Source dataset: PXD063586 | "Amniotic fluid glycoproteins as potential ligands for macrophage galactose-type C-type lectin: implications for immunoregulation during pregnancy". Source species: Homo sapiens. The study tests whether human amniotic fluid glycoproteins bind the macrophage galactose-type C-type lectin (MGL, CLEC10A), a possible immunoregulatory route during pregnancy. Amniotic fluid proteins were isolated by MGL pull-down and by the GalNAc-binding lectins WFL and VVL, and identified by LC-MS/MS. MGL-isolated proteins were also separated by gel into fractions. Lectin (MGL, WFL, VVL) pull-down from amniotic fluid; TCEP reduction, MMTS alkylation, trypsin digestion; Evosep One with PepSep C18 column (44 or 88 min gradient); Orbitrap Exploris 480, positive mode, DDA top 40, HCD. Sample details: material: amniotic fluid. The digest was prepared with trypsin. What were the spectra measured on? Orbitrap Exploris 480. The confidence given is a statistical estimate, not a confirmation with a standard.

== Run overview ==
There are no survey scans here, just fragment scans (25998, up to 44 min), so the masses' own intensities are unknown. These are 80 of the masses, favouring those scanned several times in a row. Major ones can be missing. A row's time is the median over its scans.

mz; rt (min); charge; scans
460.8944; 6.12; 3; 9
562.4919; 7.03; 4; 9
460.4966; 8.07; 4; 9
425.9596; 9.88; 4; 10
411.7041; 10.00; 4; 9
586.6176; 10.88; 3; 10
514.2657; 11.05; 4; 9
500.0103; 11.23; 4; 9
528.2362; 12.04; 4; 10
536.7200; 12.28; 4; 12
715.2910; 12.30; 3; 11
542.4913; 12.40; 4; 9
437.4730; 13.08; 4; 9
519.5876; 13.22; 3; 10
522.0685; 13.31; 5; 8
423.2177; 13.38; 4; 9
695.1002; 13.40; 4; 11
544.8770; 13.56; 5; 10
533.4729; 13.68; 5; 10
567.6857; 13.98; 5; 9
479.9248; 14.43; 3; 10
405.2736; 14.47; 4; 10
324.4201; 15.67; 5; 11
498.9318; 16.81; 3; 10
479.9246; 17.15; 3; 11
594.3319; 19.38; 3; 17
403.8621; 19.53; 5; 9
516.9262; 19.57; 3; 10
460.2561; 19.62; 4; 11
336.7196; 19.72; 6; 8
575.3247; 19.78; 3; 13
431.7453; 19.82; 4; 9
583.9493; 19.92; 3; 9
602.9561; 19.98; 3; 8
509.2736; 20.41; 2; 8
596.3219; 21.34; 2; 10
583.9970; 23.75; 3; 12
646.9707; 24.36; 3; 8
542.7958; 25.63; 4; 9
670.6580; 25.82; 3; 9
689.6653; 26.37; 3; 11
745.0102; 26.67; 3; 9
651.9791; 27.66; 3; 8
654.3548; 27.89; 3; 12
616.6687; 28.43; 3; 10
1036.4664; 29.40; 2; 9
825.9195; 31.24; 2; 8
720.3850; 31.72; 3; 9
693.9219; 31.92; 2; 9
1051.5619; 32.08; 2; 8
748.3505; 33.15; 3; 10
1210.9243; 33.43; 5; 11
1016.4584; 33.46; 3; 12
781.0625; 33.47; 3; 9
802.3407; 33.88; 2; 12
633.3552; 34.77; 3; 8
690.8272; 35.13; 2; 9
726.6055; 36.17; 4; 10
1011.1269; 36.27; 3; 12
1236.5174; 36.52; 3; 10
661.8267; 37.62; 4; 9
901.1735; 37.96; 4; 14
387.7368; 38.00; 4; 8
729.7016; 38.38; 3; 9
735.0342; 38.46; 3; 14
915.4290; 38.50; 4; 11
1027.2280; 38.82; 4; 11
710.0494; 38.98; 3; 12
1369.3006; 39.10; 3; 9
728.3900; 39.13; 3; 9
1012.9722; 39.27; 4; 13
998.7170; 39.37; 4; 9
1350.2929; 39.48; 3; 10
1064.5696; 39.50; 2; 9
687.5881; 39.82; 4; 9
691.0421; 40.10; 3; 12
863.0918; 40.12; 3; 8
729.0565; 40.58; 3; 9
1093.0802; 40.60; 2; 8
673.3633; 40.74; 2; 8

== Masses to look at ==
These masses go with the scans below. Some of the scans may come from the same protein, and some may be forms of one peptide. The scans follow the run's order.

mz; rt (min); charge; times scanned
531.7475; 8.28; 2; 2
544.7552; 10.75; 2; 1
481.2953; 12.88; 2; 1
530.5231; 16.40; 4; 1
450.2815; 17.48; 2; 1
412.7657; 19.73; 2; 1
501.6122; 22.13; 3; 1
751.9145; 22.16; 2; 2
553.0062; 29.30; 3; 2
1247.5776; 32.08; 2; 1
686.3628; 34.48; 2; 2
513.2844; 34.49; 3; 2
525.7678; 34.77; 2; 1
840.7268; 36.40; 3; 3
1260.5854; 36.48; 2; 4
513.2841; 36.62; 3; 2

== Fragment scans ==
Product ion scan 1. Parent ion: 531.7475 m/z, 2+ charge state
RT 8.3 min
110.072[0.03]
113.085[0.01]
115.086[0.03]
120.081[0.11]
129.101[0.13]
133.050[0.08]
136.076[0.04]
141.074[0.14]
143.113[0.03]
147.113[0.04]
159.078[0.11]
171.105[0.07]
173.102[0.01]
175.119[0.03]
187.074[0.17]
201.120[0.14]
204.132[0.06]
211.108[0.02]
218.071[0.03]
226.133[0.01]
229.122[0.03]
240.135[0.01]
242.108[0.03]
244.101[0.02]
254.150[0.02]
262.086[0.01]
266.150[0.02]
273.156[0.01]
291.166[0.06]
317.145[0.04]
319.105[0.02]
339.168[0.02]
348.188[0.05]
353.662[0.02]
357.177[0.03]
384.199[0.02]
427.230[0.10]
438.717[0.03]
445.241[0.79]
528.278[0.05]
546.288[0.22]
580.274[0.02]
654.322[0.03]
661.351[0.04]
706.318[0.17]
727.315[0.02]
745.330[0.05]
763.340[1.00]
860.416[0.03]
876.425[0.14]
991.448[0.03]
Ranking:
1. ADIGC[Carbamidomethyl]TPGSGK (confidence 0.99)
Peak assignments: y1-H2O = 129.10, y1 = 147.11, a2 = 159.08, b2 = 187.07, y2 = 204.13, internal C[Carbamidomethyl]T = 262.09, y3-H2O = 273.16, y3 = 291.17, internal GC[Carbamidomethyl]T = 319.11, b4-H2O = 339.17, y4 = 348.19, y7^2 = 353.66, b4 = 357.18, y5-H2O = 427.23, y9^2 = 438.72, y5 = 445.24, y6-H2O = 528.28, y6 = 546.29, y7 = 706.32, y8-H2O = 745.33, y8 = 763.34, y9 = 876.43, y10 = 991.45

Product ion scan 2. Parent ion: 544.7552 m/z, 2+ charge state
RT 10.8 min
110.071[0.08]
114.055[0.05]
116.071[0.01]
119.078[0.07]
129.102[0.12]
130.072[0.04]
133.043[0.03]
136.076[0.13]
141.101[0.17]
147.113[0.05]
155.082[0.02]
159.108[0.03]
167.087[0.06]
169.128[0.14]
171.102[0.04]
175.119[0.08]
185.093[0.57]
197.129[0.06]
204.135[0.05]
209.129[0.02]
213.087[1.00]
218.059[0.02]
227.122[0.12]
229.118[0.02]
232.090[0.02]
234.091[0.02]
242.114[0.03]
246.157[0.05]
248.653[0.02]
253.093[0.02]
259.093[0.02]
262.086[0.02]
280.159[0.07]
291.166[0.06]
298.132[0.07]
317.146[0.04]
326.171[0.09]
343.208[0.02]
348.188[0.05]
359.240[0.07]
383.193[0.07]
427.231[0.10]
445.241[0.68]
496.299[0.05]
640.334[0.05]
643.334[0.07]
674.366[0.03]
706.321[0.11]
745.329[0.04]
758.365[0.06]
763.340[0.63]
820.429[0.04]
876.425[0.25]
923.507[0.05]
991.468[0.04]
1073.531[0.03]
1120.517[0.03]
Against scan 1, the neutral mass is about 26.02 Da heavier. The peaks in common include scan 1's y1, y2, y3, y4, y5, y7, y8 and y9. Moved by the same mass: scan 1's b2 to 213.09, b4 to 383.19.
Ranking:
1. [Delta:H(2)C(2)]-ADIGC[Carbamidomethyl]TPGSGK (confidence 0.85)
Peak assignments: y1-H2O = 129.10, imm(C(cam)) = 133.04, y1 = 147.11, internal PG = 155.08, a2 = 185.09, y2 = 204.14, b2 = 213.09, internal GC[Carbamidomethyl] = 218.06, internal DI = 229.12, internal C[Carbamidomethyl]T-CO = 234.09, internal PGS = 242.11, internal C[Carbamidomethyl]T = 262.09, y3 = 291.17, b3 = 326.17, y4 = 348.19, b4 = 383.19, y5-H2O = 427.23, y5 = 445.24, y7 = 706.32, y8-H2O = 745.33, y8 = 763.34, y9 = 876.43

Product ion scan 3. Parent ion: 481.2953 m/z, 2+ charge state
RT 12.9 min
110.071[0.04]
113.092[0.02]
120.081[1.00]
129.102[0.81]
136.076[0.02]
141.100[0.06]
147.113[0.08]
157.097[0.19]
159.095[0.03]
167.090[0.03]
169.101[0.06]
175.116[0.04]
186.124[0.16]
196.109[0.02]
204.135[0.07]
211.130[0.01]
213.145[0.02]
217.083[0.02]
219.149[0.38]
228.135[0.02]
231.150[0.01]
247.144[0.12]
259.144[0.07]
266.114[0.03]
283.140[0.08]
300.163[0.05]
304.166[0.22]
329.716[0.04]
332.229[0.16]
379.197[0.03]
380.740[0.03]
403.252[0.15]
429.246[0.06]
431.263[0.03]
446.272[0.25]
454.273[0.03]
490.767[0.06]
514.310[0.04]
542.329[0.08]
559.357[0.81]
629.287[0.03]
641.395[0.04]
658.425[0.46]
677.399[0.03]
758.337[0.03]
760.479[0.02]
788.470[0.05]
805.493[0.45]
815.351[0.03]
Ranking:
1. GVFVLNK[Carbamidomethyl]K (confidence 0.70)
Peak assignments: imm(F) = 120.08, a2 = 129.10, y1 = 147.11, b2 = 157.10, internal VF-CO = 219.15, internal LN = 228.14, internal VF = 247.14, b3 = 304.17, y5^2 = 329.72, y2 = 332.23, y6^2 = 403.25, y3-NH3 = 429.25, y3 = 446.27, y4-NH3 = 542.33, y4 = 559.36, y5-NH3 = 641.40, y5 = 658.43, y6-NH3 = 788.47, y6 = 805.49

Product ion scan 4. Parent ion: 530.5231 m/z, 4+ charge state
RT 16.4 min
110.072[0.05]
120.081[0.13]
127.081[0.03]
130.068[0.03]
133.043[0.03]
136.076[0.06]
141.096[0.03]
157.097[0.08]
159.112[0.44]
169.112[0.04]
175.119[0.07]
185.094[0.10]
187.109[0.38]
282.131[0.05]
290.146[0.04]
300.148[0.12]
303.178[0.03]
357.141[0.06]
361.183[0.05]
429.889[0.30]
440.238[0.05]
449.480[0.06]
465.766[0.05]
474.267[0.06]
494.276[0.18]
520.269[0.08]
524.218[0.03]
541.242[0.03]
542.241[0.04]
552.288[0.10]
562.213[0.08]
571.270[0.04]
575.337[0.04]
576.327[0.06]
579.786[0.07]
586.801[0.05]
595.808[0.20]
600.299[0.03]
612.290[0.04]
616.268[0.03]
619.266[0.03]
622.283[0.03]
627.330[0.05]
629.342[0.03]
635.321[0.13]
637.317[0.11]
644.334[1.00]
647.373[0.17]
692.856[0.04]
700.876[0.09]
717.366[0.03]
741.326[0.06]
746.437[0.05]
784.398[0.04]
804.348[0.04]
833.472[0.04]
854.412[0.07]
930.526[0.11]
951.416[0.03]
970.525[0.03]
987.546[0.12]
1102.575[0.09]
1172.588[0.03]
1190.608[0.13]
Ranking:
1. QPVPGQQMTLK[Carbamidomethyl]IEGDHGAR (confidence 0.40)
Peak assignments: imm(H) = 110.07, y1 = 175.12, y3 = 303.18, y4 = 440.24, y16^4 = 449.48, y9^2 = 520.27, y6 = 612.29, y11^2 = 627.33, y12^2 = 692.86, b7-H2O = 717.37, y7 = 741.33, y8 = 854.41

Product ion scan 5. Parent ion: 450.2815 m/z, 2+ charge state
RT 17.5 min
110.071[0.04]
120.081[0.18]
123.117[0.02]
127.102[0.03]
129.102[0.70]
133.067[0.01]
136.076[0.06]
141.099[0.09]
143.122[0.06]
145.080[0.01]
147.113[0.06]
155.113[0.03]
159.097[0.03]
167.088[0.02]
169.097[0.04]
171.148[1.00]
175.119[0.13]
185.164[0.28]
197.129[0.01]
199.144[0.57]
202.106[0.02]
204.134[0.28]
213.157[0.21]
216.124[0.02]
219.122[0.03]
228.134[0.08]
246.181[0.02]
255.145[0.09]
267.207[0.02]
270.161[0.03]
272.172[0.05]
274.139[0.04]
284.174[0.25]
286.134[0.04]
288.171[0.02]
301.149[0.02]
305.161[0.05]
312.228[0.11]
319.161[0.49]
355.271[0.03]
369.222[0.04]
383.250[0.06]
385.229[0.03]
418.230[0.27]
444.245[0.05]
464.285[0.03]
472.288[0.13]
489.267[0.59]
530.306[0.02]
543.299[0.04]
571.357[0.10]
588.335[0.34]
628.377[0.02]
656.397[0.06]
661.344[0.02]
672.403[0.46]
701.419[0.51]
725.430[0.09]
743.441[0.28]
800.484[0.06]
Ranking:
1. VVLVAVD[Carbamidomethyl]K (confidence 0.70)
Peak assignments: y1-H2O = 129.10, y1 = 147.11, a2 = 171.15, b2 = 199.14, y2-H2O = 301.15, b3 = 312.23, y2 = 319.16, y3 = 418.23, y4 = 489.27, y5 = 588.34, y6 = 701.42, y7 = 800.48

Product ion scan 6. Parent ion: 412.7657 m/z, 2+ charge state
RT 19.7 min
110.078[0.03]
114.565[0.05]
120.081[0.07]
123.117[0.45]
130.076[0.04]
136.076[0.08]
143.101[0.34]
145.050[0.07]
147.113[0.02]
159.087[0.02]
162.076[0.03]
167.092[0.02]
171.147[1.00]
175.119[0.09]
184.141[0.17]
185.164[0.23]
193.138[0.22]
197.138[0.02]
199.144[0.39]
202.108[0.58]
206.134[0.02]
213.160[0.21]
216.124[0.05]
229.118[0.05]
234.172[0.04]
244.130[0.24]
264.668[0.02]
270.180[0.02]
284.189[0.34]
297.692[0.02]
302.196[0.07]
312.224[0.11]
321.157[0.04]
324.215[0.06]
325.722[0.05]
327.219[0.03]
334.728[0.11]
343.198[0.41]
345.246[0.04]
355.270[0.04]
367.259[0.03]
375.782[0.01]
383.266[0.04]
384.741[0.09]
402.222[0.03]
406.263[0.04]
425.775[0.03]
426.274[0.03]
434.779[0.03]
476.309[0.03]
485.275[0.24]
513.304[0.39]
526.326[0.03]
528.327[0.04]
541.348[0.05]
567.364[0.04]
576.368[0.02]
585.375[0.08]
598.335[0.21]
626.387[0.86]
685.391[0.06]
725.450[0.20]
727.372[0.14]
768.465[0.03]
Ranking:
1. VVLVAVD[Dehydrated]K (confidence 0.90)
Peak assignments: y1 = 147.11, a2 = 171.15, internal VL-CO = 185.16, b2 = 199.14, internal VL = 213.16, y2 = 244.13, internal VAV = 270.18, b3 = 312.22, y3 = 343.20, internal VLVA = 383.27, y5 = 513.30, y6 = 626.39, y7 = 725.45

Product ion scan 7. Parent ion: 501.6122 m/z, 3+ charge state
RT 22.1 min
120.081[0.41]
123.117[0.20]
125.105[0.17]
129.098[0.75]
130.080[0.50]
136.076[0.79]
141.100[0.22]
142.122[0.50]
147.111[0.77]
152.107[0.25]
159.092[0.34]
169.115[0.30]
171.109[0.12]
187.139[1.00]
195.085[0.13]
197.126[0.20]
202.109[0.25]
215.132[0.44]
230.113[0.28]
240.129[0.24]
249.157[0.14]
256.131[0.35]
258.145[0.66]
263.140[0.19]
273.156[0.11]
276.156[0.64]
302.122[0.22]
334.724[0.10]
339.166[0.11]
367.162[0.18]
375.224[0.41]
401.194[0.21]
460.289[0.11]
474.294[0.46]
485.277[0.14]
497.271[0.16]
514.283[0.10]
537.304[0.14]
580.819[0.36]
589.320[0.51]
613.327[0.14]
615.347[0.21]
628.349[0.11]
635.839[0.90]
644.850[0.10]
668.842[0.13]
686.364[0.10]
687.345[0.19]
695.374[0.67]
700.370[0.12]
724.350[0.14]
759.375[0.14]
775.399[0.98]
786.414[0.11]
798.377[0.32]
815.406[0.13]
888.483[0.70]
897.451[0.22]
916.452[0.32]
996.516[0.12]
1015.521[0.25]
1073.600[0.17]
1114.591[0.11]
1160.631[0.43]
Ranking:
1. LTQSK[Carbamidomethyl]IWDVVEK (confidence 0.90)
Peak assignments: y1 = 147.11, imm(W) = 159.09, b2-H2O = 197.13, internal TQ = 230.11, y2-H2O = 258.15, internal SK[Carbamidomethyl] = 273.16, y2 = 276.16, y3 = 375.22, y4 = 474.29, y8^2 = 537.30, y9^2 = 580.82, y5 = 589.32, b5 = 615.35, y10-H2O^2 = 635.84, y10^2 = 644.85, y11-H2O^2 = 686.36, y11^2 = 695.37, y6 = 775.40, y7 = 888.48, y8 = 1073.60, y9 = 1160.63

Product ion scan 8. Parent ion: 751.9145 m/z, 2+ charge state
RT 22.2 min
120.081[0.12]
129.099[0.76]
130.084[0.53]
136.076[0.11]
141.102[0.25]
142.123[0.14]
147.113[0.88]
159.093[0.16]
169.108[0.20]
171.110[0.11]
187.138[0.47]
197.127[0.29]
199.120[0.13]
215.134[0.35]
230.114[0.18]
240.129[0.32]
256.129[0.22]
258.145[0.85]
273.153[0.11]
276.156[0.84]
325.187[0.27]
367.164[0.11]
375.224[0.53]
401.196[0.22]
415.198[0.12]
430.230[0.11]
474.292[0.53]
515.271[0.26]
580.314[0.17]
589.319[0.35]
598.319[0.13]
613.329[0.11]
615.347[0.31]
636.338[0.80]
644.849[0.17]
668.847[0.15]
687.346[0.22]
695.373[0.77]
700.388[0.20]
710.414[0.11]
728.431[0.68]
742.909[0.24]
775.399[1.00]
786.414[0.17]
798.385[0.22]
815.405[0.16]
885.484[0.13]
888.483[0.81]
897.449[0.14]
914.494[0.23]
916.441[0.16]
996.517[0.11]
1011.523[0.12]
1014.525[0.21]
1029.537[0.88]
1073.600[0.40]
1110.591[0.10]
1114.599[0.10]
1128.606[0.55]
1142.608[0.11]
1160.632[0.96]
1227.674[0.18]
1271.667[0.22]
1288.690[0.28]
Same neutral mass as scan 7, at another charge and at about the same time. Shared peaks include scan 7's y4, y5, y6, y7, y8, y9, y10^2 and y11^2.
Ranking:
1. LTQSK[Carbamidomethyl]IWDVVEK (confidence 0.90)
Peak assignments: y1-NH3 = 130.08, y1 = 147.11, imm(W) = 159.09, b2-H2O = 197.13, internal TQ = 230.11, y2-H2O = 258.15, y2 = 276.16, b3-H2O = 325.19, y3 = 375.22, internal IWD = 415.20, b4 = 430.23, y4 = 474.29, b8^2 = 515.27, y5 = 589.32, b5-NH3 = 598.32, b5 = 615.35, y10-NH3^2 = 636.34, y10^2 = 644.85, y11^2 = 695.37, b6-H2O = 710.41, b6 = 728.43, precursor-H2O^2 = 742.91, y6 = 775.40, y7 = 888.48, b8-H2O = 1011.52, b8 = 1029.54, y8 = 1073.60, b9-H2O = 1110.59, b9 = 1128.61, y9 = 1160.63, b10 = 1227.67, y10-NH3 = 1271.67, y10 = 1288.69

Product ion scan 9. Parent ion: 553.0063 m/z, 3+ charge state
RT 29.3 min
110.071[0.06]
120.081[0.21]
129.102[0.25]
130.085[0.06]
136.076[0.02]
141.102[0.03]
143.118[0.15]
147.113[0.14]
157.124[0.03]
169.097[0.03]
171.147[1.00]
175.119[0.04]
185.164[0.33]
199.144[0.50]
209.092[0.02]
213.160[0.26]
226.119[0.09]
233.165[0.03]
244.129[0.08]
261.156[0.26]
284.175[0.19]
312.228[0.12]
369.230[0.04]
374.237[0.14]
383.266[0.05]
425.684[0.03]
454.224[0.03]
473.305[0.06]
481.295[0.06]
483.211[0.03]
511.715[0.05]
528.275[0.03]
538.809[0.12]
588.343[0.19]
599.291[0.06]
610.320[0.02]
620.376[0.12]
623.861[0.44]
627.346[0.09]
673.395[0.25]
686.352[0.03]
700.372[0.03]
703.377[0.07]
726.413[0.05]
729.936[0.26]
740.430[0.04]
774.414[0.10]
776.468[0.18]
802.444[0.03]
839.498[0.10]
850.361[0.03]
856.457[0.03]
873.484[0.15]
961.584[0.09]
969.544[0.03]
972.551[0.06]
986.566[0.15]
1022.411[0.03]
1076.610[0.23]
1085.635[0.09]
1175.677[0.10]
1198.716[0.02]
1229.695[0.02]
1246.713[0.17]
Compared with scan 6, the neutral mass is about 832.48 Da heavier. Recurring here: that scan's b2, b3 and y1. Shifted by that mass: that scan's y2 to 1076.61 (y9 here), y3 to 1175.68 (y10 here).
Ranking:
1. VVLVAVDK[Carbamidomethyl]GVFVLNK (confidence 0.75)
Peak assignments: imm(F) = 120.08, y1-H2O = 129.10, y1-NH3 = 130.09, y1 = 147.11, a2 = 171.15, internal VL-CO = 185.16, b2 = 199.14, internal VL = 213.16, y2-NH3 = 244.13, y2 = 261.16, b3 = 312.23, y3 = 374.24, internal VLVA = 383.27, y4 = 473.31, y8^2 = 481.30, y9^2 = 538.81, y10^2 = 588.34, y5 = 620.38, y11^2 = 623.86, y12^2 = 673.40, y13^2 = 729.94, y7 = 776.47, y8 = 961.58, y9 = 1076.61, y10 = 1175.68, y11-NH3 = 1229.70, y11 = 1246.71

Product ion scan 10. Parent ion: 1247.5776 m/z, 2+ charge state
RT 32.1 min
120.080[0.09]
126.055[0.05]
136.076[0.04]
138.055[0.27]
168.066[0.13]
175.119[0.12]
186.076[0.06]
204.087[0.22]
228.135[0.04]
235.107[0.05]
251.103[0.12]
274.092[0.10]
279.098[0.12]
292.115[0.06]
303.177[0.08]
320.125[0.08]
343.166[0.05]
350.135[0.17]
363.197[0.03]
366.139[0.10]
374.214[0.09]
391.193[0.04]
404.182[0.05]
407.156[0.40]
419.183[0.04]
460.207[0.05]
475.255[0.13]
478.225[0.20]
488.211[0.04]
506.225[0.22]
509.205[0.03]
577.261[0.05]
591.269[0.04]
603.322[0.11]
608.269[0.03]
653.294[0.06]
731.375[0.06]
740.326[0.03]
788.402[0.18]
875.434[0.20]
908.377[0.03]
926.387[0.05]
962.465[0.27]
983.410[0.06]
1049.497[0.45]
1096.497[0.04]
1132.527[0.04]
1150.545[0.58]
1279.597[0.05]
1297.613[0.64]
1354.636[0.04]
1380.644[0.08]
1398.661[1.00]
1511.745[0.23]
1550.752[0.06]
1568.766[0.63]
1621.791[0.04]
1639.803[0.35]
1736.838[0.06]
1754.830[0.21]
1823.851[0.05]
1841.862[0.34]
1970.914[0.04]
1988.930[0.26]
Ranking:
1. DYAGVFSDAGLTFTSSSGQQTAQR (confidence 0.99)
Peak assignments: imm(F) = 120.08, imm(Y) = 136.08, y1 = 175.12, internal AGV = 228.14, internal YA = 235.11, a2 = 251.10, b2 = 279.10, y2 = 303.18, b3 = 350.14, y3 = 374.21, b4 = 407.16, b5-H2O = 488.21, b5 = 506.23, y5 = 603.32, b6 = 653.29, y6 = 731.38, b7 = 740.33, y7 = 788.40, y8 = 875.43, b9-H2O = 908.38, b9 = 926.39, y9 = 962.47, b10 = 983.41, y10 = 1049.50, b11 = 1096.50, y11-H2O = 1132.53, y11 = 1150.55, y12-H2O = 1279.60, y12 = 1297.61, y13-H2O = 1380.64, y13 = 1398.66, y14 = 1511.75, y15-H2O = 1550.75, y15 = 1568.77, y16-H2O = 1621.79, y16 = 1639.80, y17 = 1754.83, y18-H2O = 1823.85, y18 = 1841.86, y19-H2O = 1970.91, y19 = 1988.93

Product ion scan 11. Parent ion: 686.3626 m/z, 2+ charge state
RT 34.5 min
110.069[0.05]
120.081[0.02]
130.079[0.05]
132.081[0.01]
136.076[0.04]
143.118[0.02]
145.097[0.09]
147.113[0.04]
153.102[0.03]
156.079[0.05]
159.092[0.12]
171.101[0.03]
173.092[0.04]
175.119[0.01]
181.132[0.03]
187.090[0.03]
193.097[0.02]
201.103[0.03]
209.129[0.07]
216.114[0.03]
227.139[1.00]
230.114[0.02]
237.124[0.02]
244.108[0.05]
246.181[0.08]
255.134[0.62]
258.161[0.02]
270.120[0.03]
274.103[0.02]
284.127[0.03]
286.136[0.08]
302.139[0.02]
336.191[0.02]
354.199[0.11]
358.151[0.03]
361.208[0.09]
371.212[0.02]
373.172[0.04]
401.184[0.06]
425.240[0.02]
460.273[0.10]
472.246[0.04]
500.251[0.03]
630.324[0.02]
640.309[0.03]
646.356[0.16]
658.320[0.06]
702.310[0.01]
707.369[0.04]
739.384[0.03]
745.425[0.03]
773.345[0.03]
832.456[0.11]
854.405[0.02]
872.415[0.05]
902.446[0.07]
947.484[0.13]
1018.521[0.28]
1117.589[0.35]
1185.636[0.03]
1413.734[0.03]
Ranking:
1. [Delta:H(2)C(2)]-EVVADSVWVDVK (confidence 0.85)
Peak assignments: y1 = 147.11, imm(W) = 159.09, a2 = 227.14, b2-H2O = 237.12, y2 = 246.18, b2 = 255.13, internal ADS = 274.10, b3-H2O = 336.19, b3 = 354.20, y3 = 361.21, internal VADS = 373.17, internal WVD = 401.18, b4 = 425.24, y4 = 460.27, internal VWVD = 500.25, y5 = 646.36, y6 = 745.43, y7 = 832.46, y8 = 947.48, y9 = 1018.52, y10 = 1117.59

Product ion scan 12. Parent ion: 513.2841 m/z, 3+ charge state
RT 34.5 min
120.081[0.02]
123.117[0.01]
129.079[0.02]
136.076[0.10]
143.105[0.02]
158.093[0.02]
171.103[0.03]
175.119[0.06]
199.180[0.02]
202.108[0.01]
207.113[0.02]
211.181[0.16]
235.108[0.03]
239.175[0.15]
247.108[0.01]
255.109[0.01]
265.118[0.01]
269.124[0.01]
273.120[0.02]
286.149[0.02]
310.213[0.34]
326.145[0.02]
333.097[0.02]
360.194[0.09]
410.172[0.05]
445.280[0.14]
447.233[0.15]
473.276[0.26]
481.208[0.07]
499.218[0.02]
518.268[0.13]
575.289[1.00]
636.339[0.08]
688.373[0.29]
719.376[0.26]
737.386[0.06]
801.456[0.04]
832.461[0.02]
Ranking:
1. [Delta:H(2)C(2)]-LVAYYTLIGASGQR (confidence 0.90)
Peak assignments: imm(Y) = 136.08, y1-NH3 = 158.09, y1 = 175.12, internal AY-CO = 207.11, a2 = 211.18, internal AY = 235.11, b2 = 239.18, internal YT-H2O = 247.11, internal SGQ-H2O = 255.11, internal YT = 265.12, internal SGQ = 273.12, y2-NH3 = 286.15, b3 = 310.21, a4 = 445.28, y4 = 447.23, b4 = 473.28, internal AYYT = 499.22, y5 = 518.27, y6 = 575.29, b5 = 636.34, y7 = 688.37, b6-H2O = 719.38, b6 = 737.39, y8 = 801.46, b7-H2O = 832.46

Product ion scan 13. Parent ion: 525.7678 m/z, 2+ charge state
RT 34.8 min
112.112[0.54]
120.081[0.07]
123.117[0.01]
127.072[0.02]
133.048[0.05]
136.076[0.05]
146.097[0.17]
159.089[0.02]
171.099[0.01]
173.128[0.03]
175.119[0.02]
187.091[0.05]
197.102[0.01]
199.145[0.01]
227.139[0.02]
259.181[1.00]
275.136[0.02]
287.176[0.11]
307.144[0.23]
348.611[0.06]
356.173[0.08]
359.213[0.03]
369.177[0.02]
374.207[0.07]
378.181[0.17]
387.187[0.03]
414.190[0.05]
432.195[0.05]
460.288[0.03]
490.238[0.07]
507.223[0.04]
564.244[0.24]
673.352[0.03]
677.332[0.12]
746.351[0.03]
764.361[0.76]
Ranking:
1. [Delta:H(2)C(2)]-FISLGEAC[Carbamidomethyl]K (confidence 0.85)
Peak assignments: imm(F) = 120.08, a1 = 146.10, a2 = 259.18, b2 = 287.18, y2 = 307.14, b3 = 374.21, y3 = 378.18, internal SLGE = 387.19, y4 = 507.22, y5 = 564.24, b6 = 673.35, y6 = 677.33, y7-H2O = 746.35, y7 = 764.36

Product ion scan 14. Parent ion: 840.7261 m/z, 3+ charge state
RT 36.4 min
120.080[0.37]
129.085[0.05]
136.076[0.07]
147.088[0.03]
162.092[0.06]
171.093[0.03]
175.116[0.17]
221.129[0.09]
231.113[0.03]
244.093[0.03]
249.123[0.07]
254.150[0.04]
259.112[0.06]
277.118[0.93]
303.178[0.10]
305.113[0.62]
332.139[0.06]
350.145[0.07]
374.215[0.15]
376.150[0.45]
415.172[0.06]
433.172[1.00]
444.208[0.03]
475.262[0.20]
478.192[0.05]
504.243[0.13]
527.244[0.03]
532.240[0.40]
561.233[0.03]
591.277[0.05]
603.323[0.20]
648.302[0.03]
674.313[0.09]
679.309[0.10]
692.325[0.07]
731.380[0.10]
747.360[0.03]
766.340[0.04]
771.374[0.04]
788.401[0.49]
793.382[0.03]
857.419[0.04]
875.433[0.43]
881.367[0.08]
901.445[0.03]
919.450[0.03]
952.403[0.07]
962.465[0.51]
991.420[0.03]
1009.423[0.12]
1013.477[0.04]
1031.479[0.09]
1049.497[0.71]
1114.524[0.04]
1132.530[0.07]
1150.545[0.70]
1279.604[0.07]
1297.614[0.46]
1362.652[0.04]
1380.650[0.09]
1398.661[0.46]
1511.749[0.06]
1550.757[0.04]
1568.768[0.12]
Against scan 10, the neutral mass is about 26.02 Da heavier. Shared peaks include that scan's y8, y9, y10, y11, y12, y13, y14 and y15. Moved by the same mass: that scan's b2 to 305.11, b3 to 376.15, b4 to 433.17, b5 to 532.24, b6 to 679.31.
Ranking:
1. [Delta:H(2)C(2)]-DYAGVFSDAGLTFTSSSGQQTAQR (confidence 0.90)
Peak assignments: imm(F) = 120.08, imm(Y) = 136.08, internal TF-CO = 221.13, internal TF-H2O = 231.11, internal DAG = 244.09, internal TF = 249.12, a2 = 277.12, y2 = 303.18, b2 = 305.11, y3 = 374.22, b3 = 376.15, b4 = 433.17, y4 = 475.26, a5 = 504.24, b5 = 532.24, y5 = 603.32, b6 = 679.31, y6 = 731.38, b7 = 766.34, y7-NH3 = 771.37, y7 = 788.40, y8-H2O = 857.42, y8 = 875.43, b8 = 881.37, b9 = 952.40, y9 = 962.47, b10-H2O = 991.42, b10 = 1009.42, y10-H2O = 1031.48, y10 = 1049.50, y11-H2O = 1132.53, y11 = 1150.55, y12-H2O = 1279.60, y12 = 1297.61, y13-H2O = 1380.65, y13 = 1398.66, y14 = 1511.75, y15-H2O = 1550.76, y15 = 1568.77

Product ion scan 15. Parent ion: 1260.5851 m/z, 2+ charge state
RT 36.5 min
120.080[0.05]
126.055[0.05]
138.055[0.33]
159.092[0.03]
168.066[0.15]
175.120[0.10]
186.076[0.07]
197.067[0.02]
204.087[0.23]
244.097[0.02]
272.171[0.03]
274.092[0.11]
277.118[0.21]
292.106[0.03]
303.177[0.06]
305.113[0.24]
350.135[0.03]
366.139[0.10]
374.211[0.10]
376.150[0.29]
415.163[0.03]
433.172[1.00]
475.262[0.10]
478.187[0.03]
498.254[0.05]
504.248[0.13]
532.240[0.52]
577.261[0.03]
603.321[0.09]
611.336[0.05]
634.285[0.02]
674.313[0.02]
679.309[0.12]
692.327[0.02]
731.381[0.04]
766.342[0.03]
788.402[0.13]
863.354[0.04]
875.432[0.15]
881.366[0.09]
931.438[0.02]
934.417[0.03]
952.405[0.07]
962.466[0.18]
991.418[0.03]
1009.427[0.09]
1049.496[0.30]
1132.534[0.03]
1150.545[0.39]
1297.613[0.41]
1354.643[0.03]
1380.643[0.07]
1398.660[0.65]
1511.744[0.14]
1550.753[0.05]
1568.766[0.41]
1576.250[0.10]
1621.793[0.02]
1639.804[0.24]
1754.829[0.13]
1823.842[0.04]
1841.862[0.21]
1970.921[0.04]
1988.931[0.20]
Same neutral mass as scan 14, in a different charge state and at about the same time. The peaks in common include that scan's y8, y9, y10, y11, y12, y13, y14 and y15.
Ranking:
1. [Delta:H(2)C(2)]-DYAGVFSDAGLTFTSSSGQQTAQR (confidence 0.90)
Peak assignments: imm(F) = 120.08, y1 = 175.12, a2 = 277.12, y2 = 303.18, b2 = 305.11, internal FSD = 350.14, y3 = 374.21, b3 = 376.15, b4-H2O = 415.16, b4 = 433.17, y4 = 475.26, a5 = 504.25, b5 = 532.24, y5 = 603.32, b6 = 679.31, y6 = 731.38, b7 = 766.34, y7 = 788.40, b8-H2O = 863.35, y8 = 875.43, b8 = 881.37, b9 = 952.41, y9 = 962.47, b10-H2O = 991.42, b10 = 1009.43, y10 = 1049.50, y11-H2O = 1132.53, y11 = 1150.55, y12 = 1297.61, y13-H2O = 1380.64, y13 = 1398.66, y14 = 1511.74, y15-H2O = 1550.75, y15 = 1568.77, y16-H2O = 1621.79, y16 = 1639.80, y17 = 1754.83, y18-H2O = 1823.84, y18 = 1841.86, y19-H2O = 1970.92, y19 = 1988.93

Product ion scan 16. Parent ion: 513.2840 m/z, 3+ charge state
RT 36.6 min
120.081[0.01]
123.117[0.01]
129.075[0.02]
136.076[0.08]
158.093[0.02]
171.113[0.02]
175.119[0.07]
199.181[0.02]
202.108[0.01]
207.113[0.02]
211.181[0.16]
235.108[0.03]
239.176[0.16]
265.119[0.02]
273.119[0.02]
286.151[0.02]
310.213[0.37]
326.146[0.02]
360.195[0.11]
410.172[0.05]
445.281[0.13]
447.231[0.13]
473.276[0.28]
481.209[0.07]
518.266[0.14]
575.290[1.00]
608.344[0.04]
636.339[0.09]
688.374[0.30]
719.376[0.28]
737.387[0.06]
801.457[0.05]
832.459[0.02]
The same precursor as scan 12, but 2 min later. The peaks in common include scan 12's b5, b6, y1, y4, y5, y6, y7 and y8.
Ranking:
1. [Delta:H(2)C(2)]-LVAYYTLIGASGQR (confidence 0.90)
Peak assignments: imm(Y) = 136.08, y1-NH3 = 158.09, internal VA = 171.11, y1 = 175.12, internal AY-CO = 207.11, a2 = 211.18, internal AY = 235.11, b2 = 239.18, internal YT = 265.12, internal SGQ = 273.12, y2-NH3 = 286.15, b3 = 310.21, y3 = 360.20, a4 = 445.28, y4 = 447.23, b4 = 473.28, y5 = 518.27, y6 = 575.29, a5 = 608.34, b5 = 636.34, y7 = 688.37, b6-H2O = 719.38, b6 = 737.39, y8 = 801.46, b7-H2O = 832.46

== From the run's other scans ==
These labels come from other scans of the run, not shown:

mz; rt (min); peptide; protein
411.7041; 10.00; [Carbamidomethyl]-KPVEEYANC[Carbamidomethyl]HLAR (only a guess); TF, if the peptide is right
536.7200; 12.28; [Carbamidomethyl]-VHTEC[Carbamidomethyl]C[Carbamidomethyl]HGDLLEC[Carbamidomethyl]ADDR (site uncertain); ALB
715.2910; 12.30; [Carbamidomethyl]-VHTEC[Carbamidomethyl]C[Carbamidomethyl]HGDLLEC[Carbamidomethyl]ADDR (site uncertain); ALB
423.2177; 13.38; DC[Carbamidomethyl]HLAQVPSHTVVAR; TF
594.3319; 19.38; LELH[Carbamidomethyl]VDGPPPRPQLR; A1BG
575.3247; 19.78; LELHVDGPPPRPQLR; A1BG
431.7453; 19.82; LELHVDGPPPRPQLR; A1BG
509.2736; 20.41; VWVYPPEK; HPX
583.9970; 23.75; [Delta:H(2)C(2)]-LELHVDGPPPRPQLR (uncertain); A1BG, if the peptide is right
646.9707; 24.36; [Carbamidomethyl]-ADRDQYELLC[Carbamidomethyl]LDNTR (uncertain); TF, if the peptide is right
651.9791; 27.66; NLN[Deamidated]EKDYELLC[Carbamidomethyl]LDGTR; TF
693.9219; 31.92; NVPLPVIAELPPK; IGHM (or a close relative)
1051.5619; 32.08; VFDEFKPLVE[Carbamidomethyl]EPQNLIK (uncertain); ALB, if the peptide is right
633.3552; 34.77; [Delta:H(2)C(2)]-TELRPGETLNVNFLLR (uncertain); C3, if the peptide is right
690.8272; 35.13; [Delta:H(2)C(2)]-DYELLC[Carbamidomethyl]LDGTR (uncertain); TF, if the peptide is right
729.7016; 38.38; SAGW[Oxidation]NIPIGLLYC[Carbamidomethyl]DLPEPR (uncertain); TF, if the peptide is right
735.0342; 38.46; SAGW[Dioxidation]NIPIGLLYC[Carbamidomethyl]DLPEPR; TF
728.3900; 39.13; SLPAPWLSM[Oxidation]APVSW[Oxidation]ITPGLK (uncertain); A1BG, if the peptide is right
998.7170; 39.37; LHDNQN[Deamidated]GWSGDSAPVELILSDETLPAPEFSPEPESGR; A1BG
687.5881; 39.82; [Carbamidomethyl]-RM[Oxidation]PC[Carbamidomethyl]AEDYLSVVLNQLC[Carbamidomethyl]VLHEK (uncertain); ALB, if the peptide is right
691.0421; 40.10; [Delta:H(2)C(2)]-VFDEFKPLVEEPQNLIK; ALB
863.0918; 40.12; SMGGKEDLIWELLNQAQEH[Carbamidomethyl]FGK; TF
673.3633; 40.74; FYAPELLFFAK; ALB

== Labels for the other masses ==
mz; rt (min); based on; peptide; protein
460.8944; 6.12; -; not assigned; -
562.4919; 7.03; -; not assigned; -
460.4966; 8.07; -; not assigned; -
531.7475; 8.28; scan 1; ADIGC[Carbamidomethyl]TPGSGK; C3
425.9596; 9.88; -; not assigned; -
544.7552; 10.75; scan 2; [Delta:H(2)C(2)]-ADIGC[Carbamidomethyl]TPGSGK; C3
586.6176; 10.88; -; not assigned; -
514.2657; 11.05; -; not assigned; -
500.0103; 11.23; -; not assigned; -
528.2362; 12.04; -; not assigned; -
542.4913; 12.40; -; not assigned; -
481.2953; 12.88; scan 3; GVFVLNK[Carbamidomethyl]K (uncertain); C3, if the peptide is right
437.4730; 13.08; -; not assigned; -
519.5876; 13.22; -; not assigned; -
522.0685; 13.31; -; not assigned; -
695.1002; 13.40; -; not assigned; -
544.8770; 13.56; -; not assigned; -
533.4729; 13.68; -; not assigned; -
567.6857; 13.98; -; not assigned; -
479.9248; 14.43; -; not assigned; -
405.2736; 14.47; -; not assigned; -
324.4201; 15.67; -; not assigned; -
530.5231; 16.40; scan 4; QPVPGQQMTLK[Carbamidomethyl]IEGDHGAR (only a guess); C3, if the peptide is right
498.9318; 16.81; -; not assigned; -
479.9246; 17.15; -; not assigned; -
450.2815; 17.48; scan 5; VVLVAVD[Carbamidomethyl]K (uncertain); C3, if the peptide is right
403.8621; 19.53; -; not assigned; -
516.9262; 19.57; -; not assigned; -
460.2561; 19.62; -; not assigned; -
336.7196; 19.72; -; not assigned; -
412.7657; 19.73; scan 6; VVLVAVD[Dehydrated]K; C3
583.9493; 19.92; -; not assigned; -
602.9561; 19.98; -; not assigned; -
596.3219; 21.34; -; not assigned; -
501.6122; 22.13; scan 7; LTQSK[Carbamidomethyl]IWDVVEK; C3
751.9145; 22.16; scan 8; LTQSK[Carbamidomethyl]IWDVVEK; C3
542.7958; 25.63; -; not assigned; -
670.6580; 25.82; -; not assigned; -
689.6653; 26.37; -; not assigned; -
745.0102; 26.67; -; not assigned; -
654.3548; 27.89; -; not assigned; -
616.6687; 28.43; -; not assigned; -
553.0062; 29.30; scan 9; VVLVAVDK[Carbamidomethyl]GVFVLNK (uncertain); C3, if the peptide is right
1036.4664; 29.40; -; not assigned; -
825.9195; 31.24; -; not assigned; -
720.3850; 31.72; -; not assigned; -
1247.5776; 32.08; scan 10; DYAGVFSDAGLTFTSSSGQQTAQR; C3
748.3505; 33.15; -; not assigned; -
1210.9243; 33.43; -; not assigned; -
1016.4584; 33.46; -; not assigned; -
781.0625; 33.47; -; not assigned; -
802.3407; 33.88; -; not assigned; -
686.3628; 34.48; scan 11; [Delta:H(2)C(2)]-EVVADSVWVDVK; C3
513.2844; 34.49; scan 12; [Delta:H(2)C(2)]-LVAYYTLIGASGQR; C3
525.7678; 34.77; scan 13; [Delta:H(2)C(2)]-FISLGEAC[Carbamidomethyl]K; C3
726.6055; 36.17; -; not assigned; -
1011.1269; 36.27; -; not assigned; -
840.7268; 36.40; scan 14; [Delta:H(2)C(2)]-DYAGVFSDAGLTFTSSSGQQTAQR; C3
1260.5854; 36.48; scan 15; [Delta:H(2)C(2)]-DYAGVFSDAGLTFTSSSGQQTAQR; C3
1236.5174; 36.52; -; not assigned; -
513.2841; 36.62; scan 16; [Delta:H(2)C(2)]-LVAYYTLIGASGQR; C3
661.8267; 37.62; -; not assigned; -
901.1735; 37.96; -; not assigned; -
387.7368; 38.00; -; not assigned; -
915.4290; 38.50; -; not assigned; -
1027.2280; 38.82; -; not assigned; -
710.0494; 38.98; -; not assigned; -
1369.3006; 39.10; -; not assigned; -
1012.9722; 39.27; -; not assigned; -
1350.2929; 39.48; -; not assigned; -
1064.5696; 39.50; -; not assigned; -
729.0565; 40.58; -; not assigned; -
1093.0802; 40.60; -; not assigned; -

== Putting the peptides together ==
- Scans 1, 2, 6, 7, 8, 10, 11, 12, 13, 14, 15 and 16: 7 peptides of Complement C3 (C3, P01024). These scans cover residues 531-556, 593-600, 611-657 and 713-721 of its 1663 residues. Scans 3, 4, 5 and 9 may belong here too.